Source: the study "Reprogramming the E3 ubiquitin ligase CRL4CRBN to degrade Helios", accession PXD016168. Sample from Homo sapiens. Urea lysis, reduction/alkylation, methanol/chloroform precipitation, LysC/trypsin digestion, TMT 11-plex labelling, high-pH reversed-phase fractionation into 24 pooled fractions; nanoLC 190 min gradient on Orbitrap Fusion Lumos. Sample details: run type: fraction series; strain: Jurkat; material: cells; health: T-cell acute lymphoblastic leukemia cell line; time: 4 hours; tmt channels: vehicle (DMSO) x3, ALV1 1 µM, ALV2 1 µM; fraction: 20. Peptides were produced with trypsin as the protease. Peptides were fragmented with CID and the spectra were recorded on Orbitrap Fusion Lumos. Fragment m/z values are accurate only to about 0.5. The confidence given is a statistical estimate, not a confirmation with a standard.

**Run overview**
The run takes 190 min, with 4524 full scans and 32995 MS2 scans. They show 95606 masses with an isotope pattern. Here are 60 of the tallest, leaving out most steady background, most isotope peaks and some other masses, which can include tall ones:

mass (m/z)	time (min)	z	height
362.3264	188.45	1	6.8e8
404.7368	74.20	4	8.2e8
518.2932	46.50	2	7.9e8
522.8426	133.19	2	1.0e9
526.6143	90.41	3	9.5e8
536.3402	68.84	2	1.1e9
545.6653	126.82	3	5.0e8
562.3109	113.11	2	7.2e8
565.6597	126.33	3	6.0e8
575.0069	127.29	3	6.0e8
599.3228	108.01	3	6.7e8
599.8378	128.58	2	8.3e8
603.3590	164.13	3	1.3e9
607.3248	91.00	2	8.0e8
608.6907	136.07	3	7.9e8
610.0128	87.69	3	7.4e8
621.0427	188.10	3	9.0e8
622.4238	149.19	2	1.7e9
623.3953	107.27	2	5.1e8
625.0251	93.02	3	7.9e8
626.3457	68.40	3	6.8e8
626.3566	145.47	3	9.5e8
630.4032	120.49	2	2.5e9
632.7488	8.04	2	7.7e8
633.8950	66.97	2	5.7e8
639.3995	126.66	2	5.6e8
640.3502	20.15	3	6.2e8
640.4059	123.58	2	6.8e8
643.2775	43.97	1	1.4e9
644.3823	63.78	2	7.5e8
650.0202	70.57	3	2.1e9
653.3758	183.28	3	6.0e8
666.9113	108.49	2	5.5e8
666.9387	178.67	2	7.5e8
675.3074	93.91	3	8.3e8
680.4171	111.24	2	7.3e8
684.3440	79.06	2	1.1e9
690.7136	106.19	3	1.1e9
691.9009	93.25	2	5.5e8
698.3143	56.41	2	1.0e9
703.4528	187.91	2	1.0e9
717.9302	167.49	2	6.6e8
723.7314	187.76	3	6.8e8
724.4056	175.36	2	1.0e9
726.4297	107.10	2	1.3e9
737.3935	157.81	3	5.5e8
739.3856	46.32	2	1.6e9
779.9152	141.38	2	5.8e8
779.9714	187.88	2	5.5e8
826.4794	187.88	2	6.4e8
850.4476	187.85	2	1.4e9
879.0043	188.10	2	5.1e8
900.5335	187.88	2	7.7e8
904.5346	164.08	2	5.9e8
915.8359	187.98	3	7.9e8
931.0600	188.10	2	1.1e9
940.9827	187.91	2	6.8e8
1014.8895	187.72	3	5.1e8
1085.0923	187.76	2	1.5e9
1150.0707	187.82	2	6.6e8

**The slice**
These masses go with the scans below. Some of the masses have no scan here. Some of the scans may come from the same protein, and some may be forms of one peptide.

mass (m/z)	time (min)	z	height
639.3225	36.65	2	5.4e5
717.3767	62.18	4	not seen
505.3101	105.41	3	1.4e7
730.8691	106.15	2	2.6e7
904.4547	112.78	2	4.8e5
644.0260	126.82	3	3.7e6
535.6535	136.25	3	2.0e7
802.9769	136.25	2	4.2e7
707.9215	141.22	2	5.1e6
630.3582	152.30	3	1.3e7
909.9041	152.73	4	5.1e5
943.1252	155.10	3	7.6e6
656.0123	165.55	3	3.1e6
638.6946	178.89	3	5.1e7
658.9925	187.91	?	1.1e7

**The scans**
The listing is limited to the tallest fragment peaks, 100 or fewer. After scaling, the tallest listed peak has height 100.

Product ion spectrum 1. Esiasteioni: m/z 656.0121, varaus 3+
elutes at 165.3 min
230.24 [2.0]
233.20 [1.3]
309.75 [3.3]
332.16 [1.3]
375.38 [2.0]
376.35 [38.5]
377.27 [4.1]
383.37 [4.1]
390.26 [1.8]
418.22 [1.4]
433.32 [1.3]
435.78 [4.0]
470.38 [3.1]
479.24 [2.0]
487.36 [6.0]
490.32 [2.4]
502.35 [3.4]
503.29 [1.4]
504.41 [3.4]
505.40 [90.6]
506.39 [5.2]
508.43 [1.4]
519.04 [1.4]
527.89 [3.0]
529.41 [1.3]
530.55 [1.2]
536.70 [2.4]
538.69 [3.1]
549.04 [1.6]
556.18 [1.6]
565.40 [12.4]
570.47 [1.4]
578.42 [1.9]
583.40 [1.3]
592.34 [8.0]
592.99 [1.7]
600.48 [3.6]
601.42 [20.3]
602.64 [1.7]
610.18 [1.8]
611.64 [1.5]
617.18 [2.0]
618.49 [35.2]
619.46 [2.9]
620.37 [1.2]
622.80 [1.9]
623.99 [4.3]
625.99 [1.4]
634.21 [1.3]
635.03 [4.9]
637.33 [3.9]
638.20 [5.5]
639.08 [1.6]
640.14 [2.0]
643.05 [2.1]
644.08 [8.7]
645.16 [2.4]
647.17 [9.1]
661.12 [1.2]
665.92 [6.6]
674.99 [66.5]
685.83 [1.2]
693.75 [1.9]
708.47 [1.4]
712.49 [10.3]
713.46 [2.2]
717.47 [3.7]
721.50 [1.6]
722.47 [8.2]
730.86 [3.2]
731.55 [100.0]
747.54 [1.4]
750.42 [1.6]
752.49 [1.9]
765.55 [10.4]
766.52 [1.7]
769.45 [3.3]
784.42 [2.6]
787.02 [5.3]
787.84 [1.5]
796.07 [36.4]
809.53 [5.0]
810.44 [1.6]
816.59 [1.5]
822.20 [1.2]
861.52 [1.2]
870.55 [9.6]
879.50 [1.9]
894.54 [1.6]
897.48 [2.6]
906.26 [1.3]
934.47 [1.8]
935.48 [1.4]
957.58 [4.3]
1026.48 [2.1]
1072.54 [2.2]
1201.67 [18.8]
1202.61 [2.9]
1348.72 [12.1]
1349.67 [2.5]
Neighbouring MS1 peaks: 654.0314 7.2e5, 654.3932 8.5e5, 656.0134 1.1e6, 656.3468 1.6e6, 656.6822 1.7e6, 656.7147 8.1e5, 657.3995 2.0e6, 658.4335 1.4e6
Assignment: (tmt)-STFFGTSDEFIEK(tmt)
Match confidence: firm, 99%
From: Sorting nexin-11 (SNX11, Q9Y5W9)
Identified fragments:
376.35 → y1
505.40 → y2
618.49 → y3
309.75 → y3^2
765.55 → y4
383.37 → y4^2
565.40 → b3
712.49 → b4
769.45 → b5
870.55 → b6
435.78 → b6^2
957.58 → b7
479.24 → b7^2
1072.54 → b8
1201.67 → b9
1348.72 → b10
674.99 → b10^2
731.55 → b11^2
796.07 → b12^2
487.36 → y2-18
600.48 → y3-18
470.38 → b7-18^2
527.89 → b8-18^2
592.34 → b9-18^2
665.92 → b10-18^2
722.47 → b11-18^2
787.02 → b12-18^2
601.42 → b9^2 or y3-17
377.27 → y1 isotope
506.39 → y2 isotope
619.46 → y3 isotope
713.46 → b4 isotope
766.52 → y4 isotope
1202.61 → b9 isotope
1349.67 → b10 isotope

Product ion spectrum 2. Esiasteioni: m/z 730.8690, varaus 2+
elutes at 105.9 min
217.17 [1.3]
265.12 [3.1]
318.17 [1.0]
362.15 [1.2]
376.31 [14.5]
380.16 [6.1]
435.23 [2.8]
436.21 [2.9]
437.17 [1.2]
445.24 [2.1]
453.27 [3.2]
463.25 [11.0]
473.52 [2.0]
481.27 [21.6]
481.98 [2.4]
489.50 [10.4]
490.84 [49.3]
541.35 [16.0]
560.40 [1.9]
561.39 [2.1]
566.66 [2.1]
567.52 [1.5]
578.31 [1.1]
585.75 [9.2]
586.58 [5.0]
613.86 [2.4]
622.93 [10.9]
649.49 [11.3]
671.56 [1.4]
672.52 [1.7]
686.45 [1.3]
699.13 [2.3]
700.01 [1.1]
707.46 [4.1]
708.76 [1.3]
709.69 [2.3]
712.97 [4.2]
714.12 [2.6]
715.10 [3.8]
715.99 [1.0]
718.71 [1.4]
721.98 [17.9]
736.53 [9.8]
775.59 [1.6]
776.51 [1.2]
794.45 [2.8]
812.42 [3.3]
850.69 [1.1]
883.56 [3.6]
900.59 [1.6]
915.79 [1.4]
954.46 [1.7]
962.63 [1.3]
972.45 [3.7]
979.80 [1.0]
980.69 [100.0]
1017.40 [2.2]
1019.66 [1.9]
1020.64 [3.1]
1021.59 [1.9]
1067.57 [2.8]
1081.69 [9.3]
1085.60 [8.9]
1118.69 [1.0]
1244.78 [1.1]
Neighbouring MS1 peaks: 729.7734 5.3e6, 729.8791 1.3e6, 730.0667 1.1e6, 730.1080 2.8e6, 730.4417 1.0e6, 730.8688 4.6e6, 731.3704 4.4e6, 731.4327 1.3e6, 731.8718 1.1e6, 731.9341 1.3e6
Assignment: TDYTPFSC(cam)LK(tmt)
Match confidence: firm, 99%
From: DNA primase large subunit (PRIM2, P49643)
Identified fragments:
376.31 → y1
489.50 → y2
649.49 → y3
736.53 → y4
883.56 → y5
980.69 → y6
490.84 → y6^2
1081.69 → y7
541.35 → y7^2
622.93 → y8^2
380.16 → b3
481.27 → b4
578.31 → b5
812.42 → b7
972.45 → b8
1085.60 → b9
481.98 → y6-18^2
463.25 → b4-18
707.46 → b6-18
794.45 → b7-18
1067.57 → b9-18
453.27 → a4
721.98 → parent-18^2

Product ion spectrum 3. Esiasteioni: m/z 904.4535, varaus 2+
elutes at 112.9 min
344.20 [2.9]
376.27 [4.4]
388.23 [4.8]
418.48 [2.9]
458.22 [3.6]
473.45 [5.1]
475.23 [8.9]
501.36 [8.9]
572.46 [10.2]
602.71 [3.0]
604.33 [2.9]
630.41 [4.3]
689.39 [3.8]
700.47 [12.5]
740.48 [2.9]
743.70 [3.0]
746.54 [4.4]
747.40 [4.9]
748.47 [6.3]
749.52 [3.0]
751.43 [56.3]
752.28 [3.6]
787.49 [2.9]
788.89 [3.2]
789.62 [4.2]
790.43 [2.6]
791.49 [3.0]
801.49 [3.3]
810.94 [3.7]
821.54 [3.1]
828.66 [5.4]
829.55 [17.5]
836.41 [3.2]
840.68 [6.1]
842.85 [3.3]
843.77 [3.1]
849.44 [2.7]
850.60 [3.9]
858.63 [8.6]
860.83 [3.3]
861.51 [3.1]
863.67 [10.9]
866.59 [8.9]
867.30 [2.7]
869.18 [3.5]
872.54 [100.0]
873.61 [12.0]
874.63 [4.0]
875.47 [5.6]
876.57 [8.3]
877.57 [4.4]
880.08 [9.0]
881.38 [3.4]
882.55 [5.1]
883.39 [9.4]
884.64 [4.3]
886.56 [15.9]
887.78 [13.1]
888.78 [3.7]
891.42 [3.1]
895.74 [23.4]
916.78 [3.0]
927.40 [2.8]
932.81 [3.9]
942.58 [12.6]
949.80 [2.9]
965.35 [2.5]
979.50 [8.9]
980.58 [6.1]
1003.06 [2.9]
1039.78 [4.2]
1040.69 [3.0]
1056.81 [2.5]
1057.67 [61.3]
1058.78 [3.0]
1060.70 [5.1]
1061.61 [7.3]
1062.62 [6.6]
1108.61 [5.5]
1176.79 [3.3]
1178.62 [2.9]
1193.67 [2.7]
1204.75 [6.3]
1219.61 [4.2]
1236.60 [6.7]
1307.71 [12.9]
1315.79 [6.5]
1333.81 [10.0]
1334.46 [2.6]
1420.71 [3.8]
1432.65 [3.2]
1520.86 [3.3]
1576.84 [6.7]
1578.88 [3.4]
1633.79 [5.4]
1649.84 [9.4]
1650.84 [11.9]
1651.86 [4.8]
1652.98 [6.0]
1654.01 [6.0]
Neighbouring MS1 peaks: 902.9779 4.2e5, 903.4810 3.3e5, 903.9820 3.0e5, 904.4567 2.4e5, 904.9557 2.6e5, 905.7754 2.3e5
Assignment: (tmt)-GTLAQELDFENEGR
Match confidence: firm, 99%
From: Uncharacterized aarF domain-containing protein kinase 5 (ADCK5, Q3MIX3)
Identified fragments:
475.23 → y4
604.33 → y5
751.43 → y6
866.59 → y7
979.50 → y8
1108.61 → y9
1236.60 → y10
1307.71 → y11
1420.71 → y12
388.23 → b2
501.36 → b3
572.46 → b4
700.47 → b5
829.55 → b6
942.58 → b7
1057.67 → b8
1204.75 → b9
1333.81 → b10
1576.84 → b12
1633.79 → b13
344.20 → y3-17
849.44 → y7-17
1219.61 → y10-17
1315.79 → b10-18
473.45 → a3
801.49 → a6
895.74 → parent-18^2
752.28 → y6 isotope
980.58 → y8 isotope
1058.78 → b8 isotope

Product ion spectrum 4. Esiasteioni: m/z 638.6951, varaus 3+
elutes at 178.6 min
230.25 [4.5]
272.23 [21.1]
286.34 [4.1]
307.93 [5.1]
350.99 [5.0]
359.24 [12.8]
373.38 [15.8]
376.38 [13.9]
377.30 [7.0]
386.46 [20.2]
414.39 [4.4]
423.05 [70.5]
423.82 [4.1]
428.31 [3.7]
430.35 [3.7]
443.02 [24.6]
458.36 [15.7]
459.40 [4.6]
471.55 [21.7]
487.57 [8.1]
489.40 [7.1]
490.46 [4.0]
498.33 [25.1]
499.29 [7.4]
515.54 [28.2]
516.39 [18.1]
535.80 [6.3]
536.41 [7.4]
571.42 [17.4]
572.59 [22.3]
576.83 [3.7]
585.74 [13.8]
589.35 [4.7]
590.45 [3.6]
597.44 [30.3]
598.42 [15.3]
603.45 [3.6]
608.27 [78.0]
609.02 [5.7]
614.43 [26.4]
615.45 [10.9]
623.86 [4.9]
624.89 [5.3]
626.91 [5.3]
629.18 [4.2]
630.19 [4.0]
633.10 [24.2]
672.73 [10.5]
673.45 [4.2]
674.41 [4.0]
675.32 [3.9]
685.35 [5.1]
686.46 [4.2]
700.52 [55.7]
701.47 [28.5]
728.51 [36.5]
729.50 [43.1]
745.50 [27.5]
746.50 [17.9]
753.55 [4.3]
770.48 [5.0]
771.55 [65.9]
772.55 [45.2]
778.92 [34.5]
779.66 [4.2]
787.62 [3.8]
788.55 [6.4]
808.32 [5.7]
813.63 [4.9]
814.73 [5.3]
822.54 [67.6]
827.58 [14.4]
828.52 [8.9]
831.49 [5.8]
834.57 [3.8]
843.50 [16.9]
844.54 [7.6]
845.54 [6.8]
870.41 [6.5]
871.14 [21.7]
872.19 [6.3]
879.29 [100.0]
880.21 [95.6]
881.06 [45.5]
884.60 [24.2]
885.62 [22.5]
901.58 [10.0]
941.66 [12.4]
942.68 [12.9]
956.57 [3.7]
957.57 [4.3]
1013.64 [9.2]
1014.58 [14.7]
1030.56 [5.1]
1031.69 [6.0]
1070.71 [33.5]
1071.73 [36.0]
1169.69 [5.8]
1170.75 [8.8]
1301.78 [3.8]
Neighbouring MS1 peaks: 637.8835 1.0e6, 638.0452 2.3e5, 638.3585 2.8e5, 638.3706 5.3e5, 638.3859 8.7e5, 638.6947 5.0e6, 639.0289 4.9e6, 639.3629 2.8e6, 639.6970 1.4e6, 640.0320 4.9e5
Assignment: (tmt)-EVLEALGEVMVSRPR
Match confidence: firm, 99%
From: ATP-binding cassette sub-family F member 1 (ABCF1, Q8NE71)
Identified fragments:
272.23 → y2
428.31 → y3
515.54 → y4
614.43 → y5
745.50 → y6
373.38 → y6^2
423.05 → y7^2
487.57 → y8^2
1030.56 → y9
572.59 → y10^2
608.27 → y11^2
672.73 → y12^2
778.92 → y14^2
359.24 → b1
458.36 → b2
571.42 → b3
771.55 → b5
386.46 → b5^2
884.60 → b6
941.66 → b7
471.55 → b7^2
1070.71 → b8
1169.69 → b9
585.74 → b9^2
498.33 → y4-17
597.44 → y5-17
827.58 → y7-17
956.57 → y8-17
1013.64 → y9-17
753.55 → b5-18
430.35 → a2
700.52 → b4 or b11^2
728.51 → y6-17 or y13^2
633.10 → parent-18^3
459.40 → b2 isotope
499.29 → y4-17 isotope
598.42 → y5-17 isotope
615.45 → y5 isotope
828.52 → y7-17 isotope

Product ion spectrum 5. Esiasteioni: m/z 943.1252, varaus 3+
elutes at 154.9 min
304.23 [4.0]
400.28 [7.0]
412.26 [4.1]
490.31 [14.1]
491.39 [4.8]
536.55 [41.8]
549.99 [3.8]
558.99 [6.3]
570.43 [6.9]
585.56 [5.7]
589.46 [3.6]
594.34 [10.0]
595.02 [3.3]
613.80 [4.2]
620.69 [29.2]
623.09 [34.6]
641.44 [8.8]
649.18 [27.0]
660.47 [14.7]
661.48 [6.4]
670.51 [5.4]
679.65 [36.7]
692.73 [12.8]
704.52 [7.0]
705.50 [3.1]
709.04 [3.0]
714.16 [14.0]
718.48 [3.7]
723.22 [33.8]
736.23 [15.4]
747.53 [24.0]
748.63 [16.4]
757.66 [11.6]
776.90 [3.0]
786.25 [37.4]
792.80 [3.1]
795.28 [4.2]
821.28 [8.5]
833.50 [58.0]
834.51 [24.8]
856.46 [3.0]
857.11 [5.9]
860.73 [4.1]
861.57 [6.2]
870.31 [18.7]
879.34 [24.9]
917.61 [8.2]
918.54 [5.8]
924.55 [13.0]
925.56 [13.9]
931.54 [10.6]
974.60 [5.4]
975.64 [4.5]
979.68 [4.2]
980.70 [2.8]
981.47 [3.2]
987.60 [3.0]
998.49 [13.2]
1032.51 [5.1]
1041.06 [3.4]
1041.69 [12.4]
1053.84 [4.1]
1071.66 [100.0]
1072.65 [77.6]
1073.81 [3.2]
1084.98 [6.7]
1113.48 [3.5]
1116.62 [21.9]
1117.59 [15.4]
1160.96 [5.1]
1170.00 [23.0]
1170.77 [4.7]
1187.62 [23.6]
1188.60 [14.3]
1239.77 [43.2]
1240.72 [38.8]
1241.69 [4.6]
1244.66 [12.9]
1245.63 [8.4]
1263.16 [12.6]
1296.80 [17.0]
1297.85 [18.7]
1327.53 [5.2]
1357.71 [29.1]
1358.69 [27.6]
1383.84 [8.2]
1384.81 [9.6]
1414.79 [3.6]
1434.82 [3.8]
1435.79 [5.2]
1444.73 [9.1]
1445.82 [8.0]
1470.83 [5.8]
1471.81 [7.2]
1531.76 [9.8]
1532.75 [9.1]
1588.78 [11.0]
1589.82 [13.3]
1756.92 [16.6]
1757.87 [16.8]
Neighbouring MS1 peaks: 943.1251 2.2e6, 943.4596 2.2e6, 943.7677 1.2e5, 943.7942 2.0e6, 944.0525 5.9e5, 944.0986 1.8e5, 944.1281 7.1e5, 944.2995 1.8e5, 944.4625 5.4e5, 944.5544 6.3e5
Assignment: (tmt)-ETEDEPGEAGLSSGPAPGGLSGLWER
Match confidence: firm, 99%
From: Zinc finger HIT domain-containing protein 2 (ZNHIT2, Q9UHR6)
Identified fragments:
304.23 → y2
490.31 → y3
660.47 → y5
747.53 → y6
917.61 → y8
974.60 → y9
1071.66 → y10
536.55 → y10^2
1239.77 → y12
620.69 → y12^2
1296.80 → y13
649.18 → y13^2
1383.84 → y14
692.73 → y14^2
1470.83 → y15
736.23 → y15^2
792.80 → y16^2
821.28 → y17^2
856.46 → y18^2
998.49 → y21^2
589.46 → b3
704.52 → b4
833.50 → b5
987.60 → b7
1116.62 → b8
1187.62 → b9
594.34 → b9^2
1244.66 → b10
623.09 → b10^2
1357.71 → b11
679.65 → b11^2
1444.73 → b12
723.22 → b12^2
1531.76 → b13
1588.78 → b14
1756.92 → b16
879.34 → b16^2
1041.06 → b20^2
1170.00 → b23^2
757.66 → b13-18^2
786.25 → b14-18^2
491.39 → y3 isotope
661.48 → y5 isotope
705.50 → b4 isotope
834.51 → b5 isotope
1072.65 → y10 isotope
1117.59 → b8 isotope
1188.60 → b9 isotope
1240.72 → y12 isotope
1245.63 → b10 isotope
1358.69 → b11 isotope
1445.82 → b12 isotope
1532.75 → b13 isotope
1589.82 → b14 isotope
1757.87 → b16 isotope

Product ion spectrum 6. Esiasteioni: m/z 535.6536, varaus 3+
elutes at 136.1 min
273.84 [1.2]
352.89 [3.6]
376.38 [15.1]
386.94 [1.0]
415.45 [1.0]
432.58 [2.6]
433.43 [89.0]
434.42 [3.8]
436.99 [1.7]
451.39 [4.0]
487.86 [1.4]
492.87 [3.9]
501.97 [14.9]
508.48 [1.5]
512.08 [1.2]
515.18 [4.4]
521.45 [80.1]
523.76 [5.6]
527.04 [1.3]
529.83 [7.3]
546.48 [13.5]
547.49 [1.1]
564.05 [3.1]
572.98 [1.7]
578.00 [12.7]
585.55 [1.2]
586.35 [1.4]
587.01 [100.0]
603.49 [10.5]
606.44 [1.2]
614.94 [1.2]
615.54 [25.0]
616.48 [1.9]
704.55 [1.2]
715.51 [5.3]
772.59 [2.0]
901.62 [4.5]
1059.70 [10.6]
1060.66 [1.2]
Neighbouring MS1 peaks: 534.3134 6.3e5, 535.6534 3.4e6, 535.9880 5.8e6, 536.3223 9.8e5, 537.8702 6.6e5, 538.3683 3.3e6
Assignment: (tmt)-MATAEVLNIGK(tmt)
Match confidence: firm, 98%
From: Bifunctional phosphoribosylaminoimidazole carboxylase/phosphoribosylaminoimidazole succinocarboxamide synthetase (PAICS, P22234)
Identified fragments:
376.38 → y1
433.43 → y2
546.48 → y3
1059.70 → b8
587.01 → b9^2
615.54 → b10^2
715.51 → b5-18
521.45 → b8-18^2
578.00 → b9-18^2
529.83 → parent-18^3
434.42 → y2 isotope
547.49 → y3 isotope
1060.66 → b8 isotope

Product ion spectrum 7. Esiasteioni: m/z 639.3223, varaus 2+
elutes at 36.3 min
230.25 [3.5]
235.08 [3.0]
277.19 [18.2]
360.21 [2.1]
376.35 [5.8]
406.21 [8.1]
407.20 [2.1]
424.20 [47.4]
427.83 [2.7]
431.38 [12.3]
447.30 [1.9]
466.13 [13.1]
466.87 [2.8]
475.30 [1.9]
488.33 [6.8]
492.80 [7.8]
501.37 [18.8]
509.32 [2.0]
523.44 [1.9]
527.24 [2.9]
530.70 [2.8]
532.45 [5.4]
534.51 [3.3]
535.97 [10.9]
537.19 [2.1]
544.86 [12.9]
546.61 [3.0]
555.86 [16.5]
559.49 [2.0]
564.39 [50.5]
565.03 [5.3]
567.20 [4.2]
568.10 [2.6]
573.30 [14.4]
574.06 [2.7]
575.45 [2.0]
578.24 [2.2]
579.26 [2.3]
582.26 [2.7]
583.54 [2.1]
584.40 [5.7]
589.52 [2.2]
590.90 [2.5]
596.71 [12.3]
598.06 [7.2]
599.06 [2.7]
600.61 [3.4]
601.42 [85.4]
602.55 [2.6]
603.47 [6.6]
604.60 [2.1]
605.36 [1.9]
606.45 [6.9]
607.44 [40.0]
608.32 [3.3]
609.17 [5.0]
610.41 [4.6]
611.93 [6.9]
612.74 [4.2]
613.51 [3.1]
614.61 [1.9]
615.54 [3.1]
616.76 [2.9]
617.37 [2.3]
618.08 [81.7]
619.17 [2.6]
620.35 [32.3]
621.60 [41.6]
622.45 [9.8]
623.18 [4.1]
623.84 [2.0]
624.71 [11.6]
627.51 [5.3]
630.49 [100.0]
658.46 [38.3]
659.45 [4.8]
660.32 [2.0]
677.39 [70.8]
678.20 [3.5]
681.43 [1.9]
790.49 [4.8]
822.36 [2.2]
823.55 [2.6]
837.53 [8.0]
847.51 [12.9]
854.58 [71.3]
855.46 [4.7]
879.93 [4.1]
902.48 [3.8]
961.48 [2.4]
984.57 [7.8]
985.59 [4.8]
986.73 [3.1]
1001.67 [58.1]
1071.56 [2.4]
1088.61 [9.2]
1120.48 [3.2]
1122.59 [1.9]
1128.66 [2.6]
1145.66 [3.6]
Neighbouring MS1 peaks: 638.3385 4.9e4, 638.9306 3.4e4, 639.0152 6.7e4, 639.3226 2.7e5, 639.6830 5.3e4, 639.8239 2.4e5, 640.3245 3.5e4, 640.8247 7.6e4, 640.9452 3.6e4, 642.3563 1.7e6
Assignment: (tmt)-SNGLGPVM(ox)SGN
Match confidence: firm, 99%
From: Bifunctional phosphoribosylaminoimidazole carboxylase/phosphoribosylaminoimidazole succinocarboxamide synthetase (PAICS, P22234)
Identified fragments:
277.19 → y3
424.20 → y4
620.35 → y6
677.39 → y7
790.49 → y8
847.51 → y9
961.48 → y10
431.38 → b2
488.33 → b3
601.42 → b4
658.46 → b5
854.58 → b7
1001.67 → b8
1088.61 → b9
1145.66 → b10
406.21 → y4-18
584.40 → b4-17
837.53 → b7-17
984.57 → b8-17
1071.56 → b9-17
1128.66 → b10-17
630.49 → parent-18^2
602.55 → b4 isotope
678.20 → y7 isotope
855.46 → b7 isotope
985.59 → b8-17 isotope

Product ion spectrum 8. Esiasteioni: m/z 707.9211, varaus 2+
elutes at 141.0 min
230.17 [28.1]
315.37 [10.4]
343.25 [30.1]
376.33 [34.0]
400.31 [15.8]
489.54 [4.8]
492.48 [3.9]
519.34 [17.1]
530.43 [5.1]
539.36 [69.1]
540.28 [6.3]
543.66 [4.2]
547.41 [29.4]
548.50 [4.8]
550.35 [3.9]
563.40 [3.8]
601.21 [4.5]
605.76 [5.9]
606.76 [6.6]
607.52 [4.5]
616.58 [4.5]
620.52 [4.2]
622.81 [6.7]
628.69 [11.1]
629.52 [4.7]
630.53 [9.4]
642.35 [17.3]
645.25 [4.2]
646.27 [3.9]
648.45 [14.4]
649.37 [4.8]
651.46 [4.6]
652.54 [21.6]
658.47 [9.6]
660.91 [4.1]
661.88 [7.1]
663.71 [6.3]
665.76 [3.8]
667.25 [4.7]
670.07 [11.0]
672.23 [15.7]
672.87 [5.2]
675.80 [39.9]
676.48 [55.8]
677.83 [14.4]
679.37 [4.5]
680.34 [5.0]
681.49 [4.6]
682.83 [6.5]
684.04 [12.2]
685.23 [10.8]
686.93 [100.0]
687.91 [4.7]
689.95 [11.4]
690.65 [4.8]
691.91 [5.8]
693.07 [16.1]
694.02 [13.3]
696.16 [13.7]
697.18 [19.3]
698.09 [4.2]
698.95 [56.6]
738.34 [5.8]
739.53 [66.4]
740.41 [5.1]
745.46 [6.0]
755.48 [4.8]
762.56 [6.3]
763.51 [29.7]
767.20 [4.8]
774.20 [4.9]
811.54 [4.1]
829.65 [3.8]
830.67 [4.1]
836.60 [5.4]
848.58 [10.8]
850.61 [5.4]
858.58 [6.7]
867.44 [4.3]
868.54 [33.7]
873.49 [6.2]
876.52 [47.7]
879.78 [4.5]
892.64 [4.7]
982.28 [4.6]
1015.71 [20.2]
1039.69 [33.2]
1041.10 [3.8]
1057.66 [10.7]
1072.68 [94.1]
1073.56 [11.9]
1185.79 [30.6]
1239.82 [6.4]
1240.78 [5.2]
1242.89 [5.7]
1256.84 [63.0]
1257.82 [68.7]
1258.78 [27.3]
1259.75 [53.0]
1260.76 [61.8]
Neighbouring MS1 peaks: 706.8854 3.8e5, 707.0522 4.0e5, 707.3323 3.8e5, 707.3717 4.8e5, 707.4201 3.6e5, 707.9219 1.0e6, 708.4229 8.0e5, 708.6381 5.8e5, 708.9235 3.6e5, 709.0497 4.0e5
Assignment: (tmt)-LGFESIYK(tmt)
Match confidence: firm, 99%
From: DNA primase large subunit (PRIM2, P49643)
Identified fragments:
376.33 → y1
539.36 → y2
652.54 → y3
739.53 → y4
868.54 → y5
1015.71 → y6
1072.68 → y7
343.25 → b1
400.31 → b2
547.41 → b3
676.48 → b4
763.51 → b5
876.52 → b6
1039.69 → b7
850.61 → y5-18
658.47 → b4-18
745.46 → b5-18
858.58 → b6-18
315.37 → a1
519.34 → a3
648.45 → a4
848.58 → a6
698.95 → parent-18^2
540.28 → y2 isotope
548.50 → b3 isotope
740.41 → y4 isotope
1073.56 → y7 isotope

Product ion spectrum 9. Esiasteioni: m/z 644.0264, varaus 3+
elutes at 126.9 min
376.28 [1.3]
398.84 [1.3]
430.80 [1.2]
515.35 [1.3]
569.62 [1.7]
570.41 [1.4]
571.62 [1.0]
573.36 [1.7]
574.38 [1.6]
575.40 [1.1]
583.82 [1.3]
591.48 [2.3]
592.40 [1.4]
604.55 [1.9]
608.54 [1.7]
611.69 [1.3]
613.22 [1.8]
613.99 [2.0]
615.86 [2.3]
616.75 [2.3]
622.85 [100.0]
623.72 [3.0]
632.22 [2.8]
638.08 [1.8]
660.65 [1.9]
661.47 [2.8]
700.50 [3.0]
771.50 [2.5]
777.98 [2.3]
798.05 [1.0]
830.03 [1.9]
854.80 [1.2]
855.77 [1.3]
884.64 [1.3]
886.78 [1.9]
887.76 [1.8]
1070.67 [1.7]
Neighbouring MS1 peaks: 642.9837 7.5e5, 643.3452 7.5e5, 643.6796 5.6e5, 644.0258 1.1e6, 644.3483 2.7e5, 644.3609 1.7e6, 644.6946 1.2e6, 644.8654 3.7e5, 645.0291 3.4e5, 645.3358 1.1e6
Assignment: (tmt)-EVLEALGEVM(ox)VSRPR
Match confidence: good, 90%
From: ATP-binding cassette sub-family F member 1 (ABCF1, Q8NE71)
Identified fragments:
615.86 → y11^2
700.50 → b4
771.50 → b5

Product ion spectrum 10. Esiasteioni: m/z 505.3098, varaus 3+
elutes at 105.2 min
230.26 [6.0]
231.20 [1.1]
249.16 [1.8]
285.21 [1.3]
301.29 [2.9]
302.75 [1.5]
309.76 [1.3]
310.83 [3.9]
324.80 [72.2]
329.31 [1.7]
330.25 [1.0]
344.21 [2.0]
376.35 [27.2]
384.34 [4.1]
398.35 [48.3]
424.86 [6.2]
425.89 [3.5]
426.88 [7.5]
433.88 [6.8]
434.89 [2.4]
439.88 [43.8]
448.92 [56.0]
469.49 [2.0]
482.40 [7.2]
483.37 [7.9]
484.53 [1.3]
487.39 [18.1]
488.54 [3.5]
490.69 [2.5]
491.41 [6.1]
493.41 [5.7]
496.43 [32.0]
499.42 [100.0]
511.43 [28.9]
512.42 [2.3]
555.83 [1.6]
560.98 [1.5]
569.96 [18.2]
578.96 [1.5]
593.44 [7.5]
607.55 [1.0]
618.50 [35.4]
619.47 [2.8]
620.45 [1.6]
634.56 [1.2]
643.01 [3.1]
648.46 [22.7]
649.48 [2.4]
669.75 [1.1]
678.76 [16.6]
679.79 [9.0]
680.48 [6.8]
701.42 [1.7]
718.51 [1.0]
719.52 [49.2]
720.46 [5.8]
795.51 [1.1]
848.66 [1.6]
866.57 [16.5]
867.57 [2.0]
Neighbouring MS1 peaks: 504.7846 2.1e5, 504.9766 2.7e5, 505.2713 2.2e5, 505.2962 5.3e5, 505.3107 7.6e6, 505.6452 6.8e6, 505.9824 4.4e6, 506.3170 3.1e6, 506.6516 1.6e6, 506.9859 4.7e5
Assignment: (tmt)-APIHFTIEK(tmt)
Match confidence: firm, 99%
From: Platelet endothelial cell adhesion molecule (PECAM1, P16284)
Identified fragments:
376.35 → y1
618.50 → y3
719.52 → y4
866.57 → y5
433.88 → y5^2
301.29 → b1
511.43 → b3
648.46 → b4
324.80 → b4^2
795.51 → b5
448.92 → b6^2
569.96 → b8^2
487.39 → y2-18
424.86 → y5-18^2
439.88 → b6-18^2
496.43 → b7-18^2
483.37 → a3
398.35 → b2 or b5^2
499.42 → parent-18^3
488.54 → y2-18 isotope
512.42 → b3 isotope
619.47 → y3 isotope
649.48 → b4 isotope
720.46 → y4 isotope
867.57 → y5 isotope

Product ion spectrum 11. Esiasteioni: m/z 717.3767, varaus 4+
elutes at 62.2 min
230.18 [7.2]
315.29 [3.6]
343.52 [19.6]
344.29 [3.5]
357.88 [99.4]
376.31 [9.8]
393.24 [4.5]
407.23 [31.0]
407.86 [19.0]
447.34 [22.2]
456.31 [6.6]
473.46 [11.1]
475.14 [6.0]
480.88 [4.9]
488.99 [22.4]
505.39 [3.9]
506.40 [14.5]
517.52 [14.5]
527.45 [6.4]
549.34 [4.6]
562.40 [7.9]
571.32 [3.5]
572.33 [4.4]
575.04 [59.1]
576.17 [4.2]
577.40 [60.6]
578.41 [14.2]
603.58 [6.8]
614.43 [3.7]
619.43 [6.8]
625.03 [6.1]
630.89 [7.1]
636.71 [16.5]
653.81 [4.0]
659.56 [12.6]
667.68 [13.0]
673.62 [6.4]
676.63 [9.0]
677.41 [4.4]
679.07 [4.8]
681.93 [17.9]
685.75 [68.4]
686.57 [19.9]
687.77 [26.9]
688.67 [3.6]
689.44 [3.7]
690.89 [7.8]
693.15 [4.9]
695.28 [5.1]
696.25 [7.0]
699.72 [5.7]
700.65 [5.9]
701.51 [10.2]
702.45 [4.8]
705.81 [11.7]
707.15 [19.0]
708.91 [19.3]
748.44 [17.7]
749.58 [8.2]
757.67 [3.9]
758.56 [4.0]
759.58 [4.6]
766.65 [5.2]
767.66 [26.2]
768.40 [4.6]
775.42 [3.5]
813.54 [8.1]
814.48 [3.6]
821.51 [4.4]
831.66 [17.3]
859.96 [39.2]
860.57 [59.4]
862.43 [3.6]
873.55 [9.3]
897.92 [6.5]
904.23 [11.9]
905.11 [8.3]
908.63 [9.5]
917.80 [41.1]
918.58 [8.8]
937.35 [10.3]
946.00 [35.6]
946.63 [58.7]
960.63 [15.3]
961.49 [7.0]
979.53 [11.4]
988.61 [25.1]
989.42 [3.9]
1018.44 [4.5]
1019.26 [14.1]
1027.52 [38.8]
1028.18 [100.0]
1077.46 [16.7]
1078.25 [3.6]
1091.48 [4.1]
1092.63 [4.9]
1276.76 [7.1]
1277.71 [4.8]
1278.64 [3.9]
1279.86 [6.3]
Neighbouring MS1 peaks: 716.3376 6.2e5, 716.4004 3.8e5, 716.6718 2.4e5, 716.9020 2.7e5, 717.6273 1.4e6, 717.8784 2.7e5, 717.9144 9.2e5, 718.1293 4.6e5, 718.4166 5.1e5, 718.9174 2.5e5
Assignment: (tmt)-LYAHVYGN(deam)GQSEK(tmt)PDENEK(tmt)
Match confidence: firm, 98%
From: Tetratricopeptide repeat protein 27 (TTC27, Q6P3X3)
Identified fragments:
376.31 → y1
505.39 → y2
619.43 → y3
748.44 → y4
960.63 → y6
659.56 → y7^2
767.66 → y9^2
831.66 → y10^2
859.96 → y11^2
917.80 → y12^2
946.00 → y13^2
1027.52 → y14^2
685.75 → y14^3
1077.46 → y15^2
506.40 → b2
577.40 → b3
357.88 → b4^2
813.54 → b5
407.23 → b5^2
488.99 → b6^2
517.52 → b7^2
575.04 → b8^2
603.58 → b9^2
667.68 → b10^2
775.42 → b12^2
636.71 → b13^3
707.15 → b15^3
908.63 → y12-18^2
315.29 → a1
578.41 → b3 isotope
749.58 → y4 isotope
814.48 → b5 isotope
961.49 → y6 isotope

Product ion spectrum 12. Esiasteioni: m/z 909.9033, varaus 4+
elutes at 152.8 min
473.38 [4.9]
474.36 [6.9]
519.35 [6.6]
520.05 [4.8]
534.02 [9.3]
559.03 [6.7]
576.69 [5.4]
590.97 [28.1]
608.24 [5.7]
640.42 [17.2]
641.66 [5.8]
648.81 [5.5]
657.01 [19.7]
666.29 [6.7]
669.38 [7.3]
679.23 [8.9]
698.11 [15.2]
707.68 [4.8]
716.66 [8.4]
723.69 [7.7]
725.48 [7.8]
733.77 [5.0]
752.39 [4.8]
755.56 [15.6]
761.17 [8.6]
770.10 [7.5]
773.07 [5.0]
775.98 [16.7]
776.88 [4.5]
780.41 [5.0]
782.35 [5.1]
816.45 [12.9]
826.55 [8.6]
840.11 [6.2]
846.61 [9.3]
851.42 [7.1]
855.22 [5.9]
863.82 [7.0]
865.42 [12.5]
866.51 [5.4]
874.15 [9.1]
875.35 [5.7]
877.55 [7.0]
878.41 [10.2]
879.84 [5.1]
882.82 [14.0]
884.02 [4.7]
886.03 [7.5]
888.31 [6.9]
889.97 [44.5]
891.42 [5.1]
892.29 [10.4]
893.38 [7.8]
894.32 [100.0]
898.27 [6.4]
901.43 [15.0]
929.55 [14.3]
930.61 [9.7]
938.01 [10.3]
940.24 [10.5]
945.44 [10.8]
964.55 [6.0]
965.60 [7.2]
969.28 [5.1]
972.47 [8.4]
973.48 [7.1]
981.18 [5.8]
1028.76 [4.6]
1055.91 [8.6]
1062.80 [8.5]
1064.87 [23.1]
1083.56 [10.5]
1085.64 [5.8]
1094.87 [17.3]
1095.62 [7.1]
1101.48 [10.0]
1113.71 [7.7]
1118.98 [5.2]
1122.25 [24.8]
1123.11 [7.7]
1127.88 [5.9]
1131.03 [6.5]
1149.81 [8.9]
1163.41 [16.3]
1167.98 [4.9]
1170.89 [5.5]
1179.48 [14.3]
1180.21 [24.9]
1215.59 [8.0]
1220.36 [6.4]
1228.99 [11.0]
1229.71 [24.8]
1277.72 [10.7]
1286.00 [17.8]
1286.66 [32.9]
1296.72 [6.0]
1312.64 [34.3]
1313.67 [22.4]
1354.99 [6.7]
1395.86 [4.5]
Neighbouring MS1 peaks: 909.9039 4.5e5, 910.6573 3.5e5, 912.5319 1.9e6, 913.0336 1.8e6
Assignment: (tmt)-YFEM(ox)IHNVDDC(cam)GFSLNHPNQFFC(cam)ESQR
Match confidence: firm, 99%
From: DNA primase large subunit (PRIM2, P49643)
Identified fragments:
519.35 → y4
679.23 → y5
826.55 → y6
1101.48 → y8
1215.59 → y9
1312.64 → y10
1064.87 → y17^2
1122.25 → y18^2
1179.48 → y19^2
1228.99 → y20^2
1286.00 → y21^2
669.38 → b3
816.45 → b4
929.55 → b5
534.02 → b6^2
590.97 → b7^2
640.42 → b8^2
698.11 → b9^2
755.56 → b10^2
1094.87 → b16^2
775.98 → b17^3
657.01 → y10^2 or y16^3
1083.56 → y8-18 or b24^3
930.61 → b5 isotope
1313.67 → y10 isotope

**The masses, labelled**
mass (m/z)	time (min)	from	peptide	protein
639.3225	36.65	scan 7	(tmt)-SNGLGPVM(ox)SGN	PAICS
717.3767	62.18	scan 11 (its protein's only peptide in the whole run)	(tmt)-LYAHVYGN(deam)GQSEK(tmt)PDENEK(tmt)	TTC27 (rests on one peptide)
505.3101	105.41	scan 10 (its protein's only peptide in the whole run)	(tmt)-APIHFTIEK(tmt)	PECAM1 (rests on one peptide)
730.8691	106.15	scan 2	TDYTPFSC(cam)LK(tmt)	PRIM2
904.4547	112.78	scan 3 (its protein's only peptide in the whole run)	(tmt)-GTLAQELDFENEGR	ADCK5 (rests on one peptide)
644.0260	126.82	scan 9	(tmt)-EVLEALGEVM(ox)VSRPR	ABCF1
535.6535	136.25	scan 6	(tmt)-MATAEVLNIGK(tmt)	PAICS
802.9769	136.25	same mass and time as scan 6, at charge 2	(tmt)-MATAEVLNIGK(tmt)	PAICS
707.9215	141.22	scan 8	(tmt)-LGFESIYK(tmt)	PRIM2
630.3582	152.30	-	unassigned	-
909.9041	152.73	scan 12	(tmt)-YFEM(ox)IHNVDDC(cam)GFSLNHPNQFFC(cam)ESQR	PRIM2
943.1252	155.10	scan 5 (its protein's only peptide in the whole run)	(tmt)-ETEDEPGEAGLSSGPAPGGLSGLWER	ZNHIT2 (rests on one peptide)
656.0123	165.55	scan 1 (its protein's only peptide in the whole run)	(tmt)-STFFGTSDEFIEK(tmt)	SNX11 (rests on one peptide)
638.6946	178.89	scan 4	(tmt)-EVLEALGEVMVSRPR	ABCF1
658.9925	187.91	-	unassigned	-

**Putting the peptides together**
- Scans 2, 8 and 12: 3 peptides of DNA primase large subunit (PRIM2, P49643). These scans cover residues 178-185, 360-369 and 427-453 of its 509 residues.
- Scans 6 and 7: 2 peptides of Bifunctional phosphoribosylaminoimidazole carboxylase/phosphoribosylaminoimidazole succinocarboxamide synthetase (PAICS, P22234). These scans cover residues 1-11 and 332-342 of its 425 residues.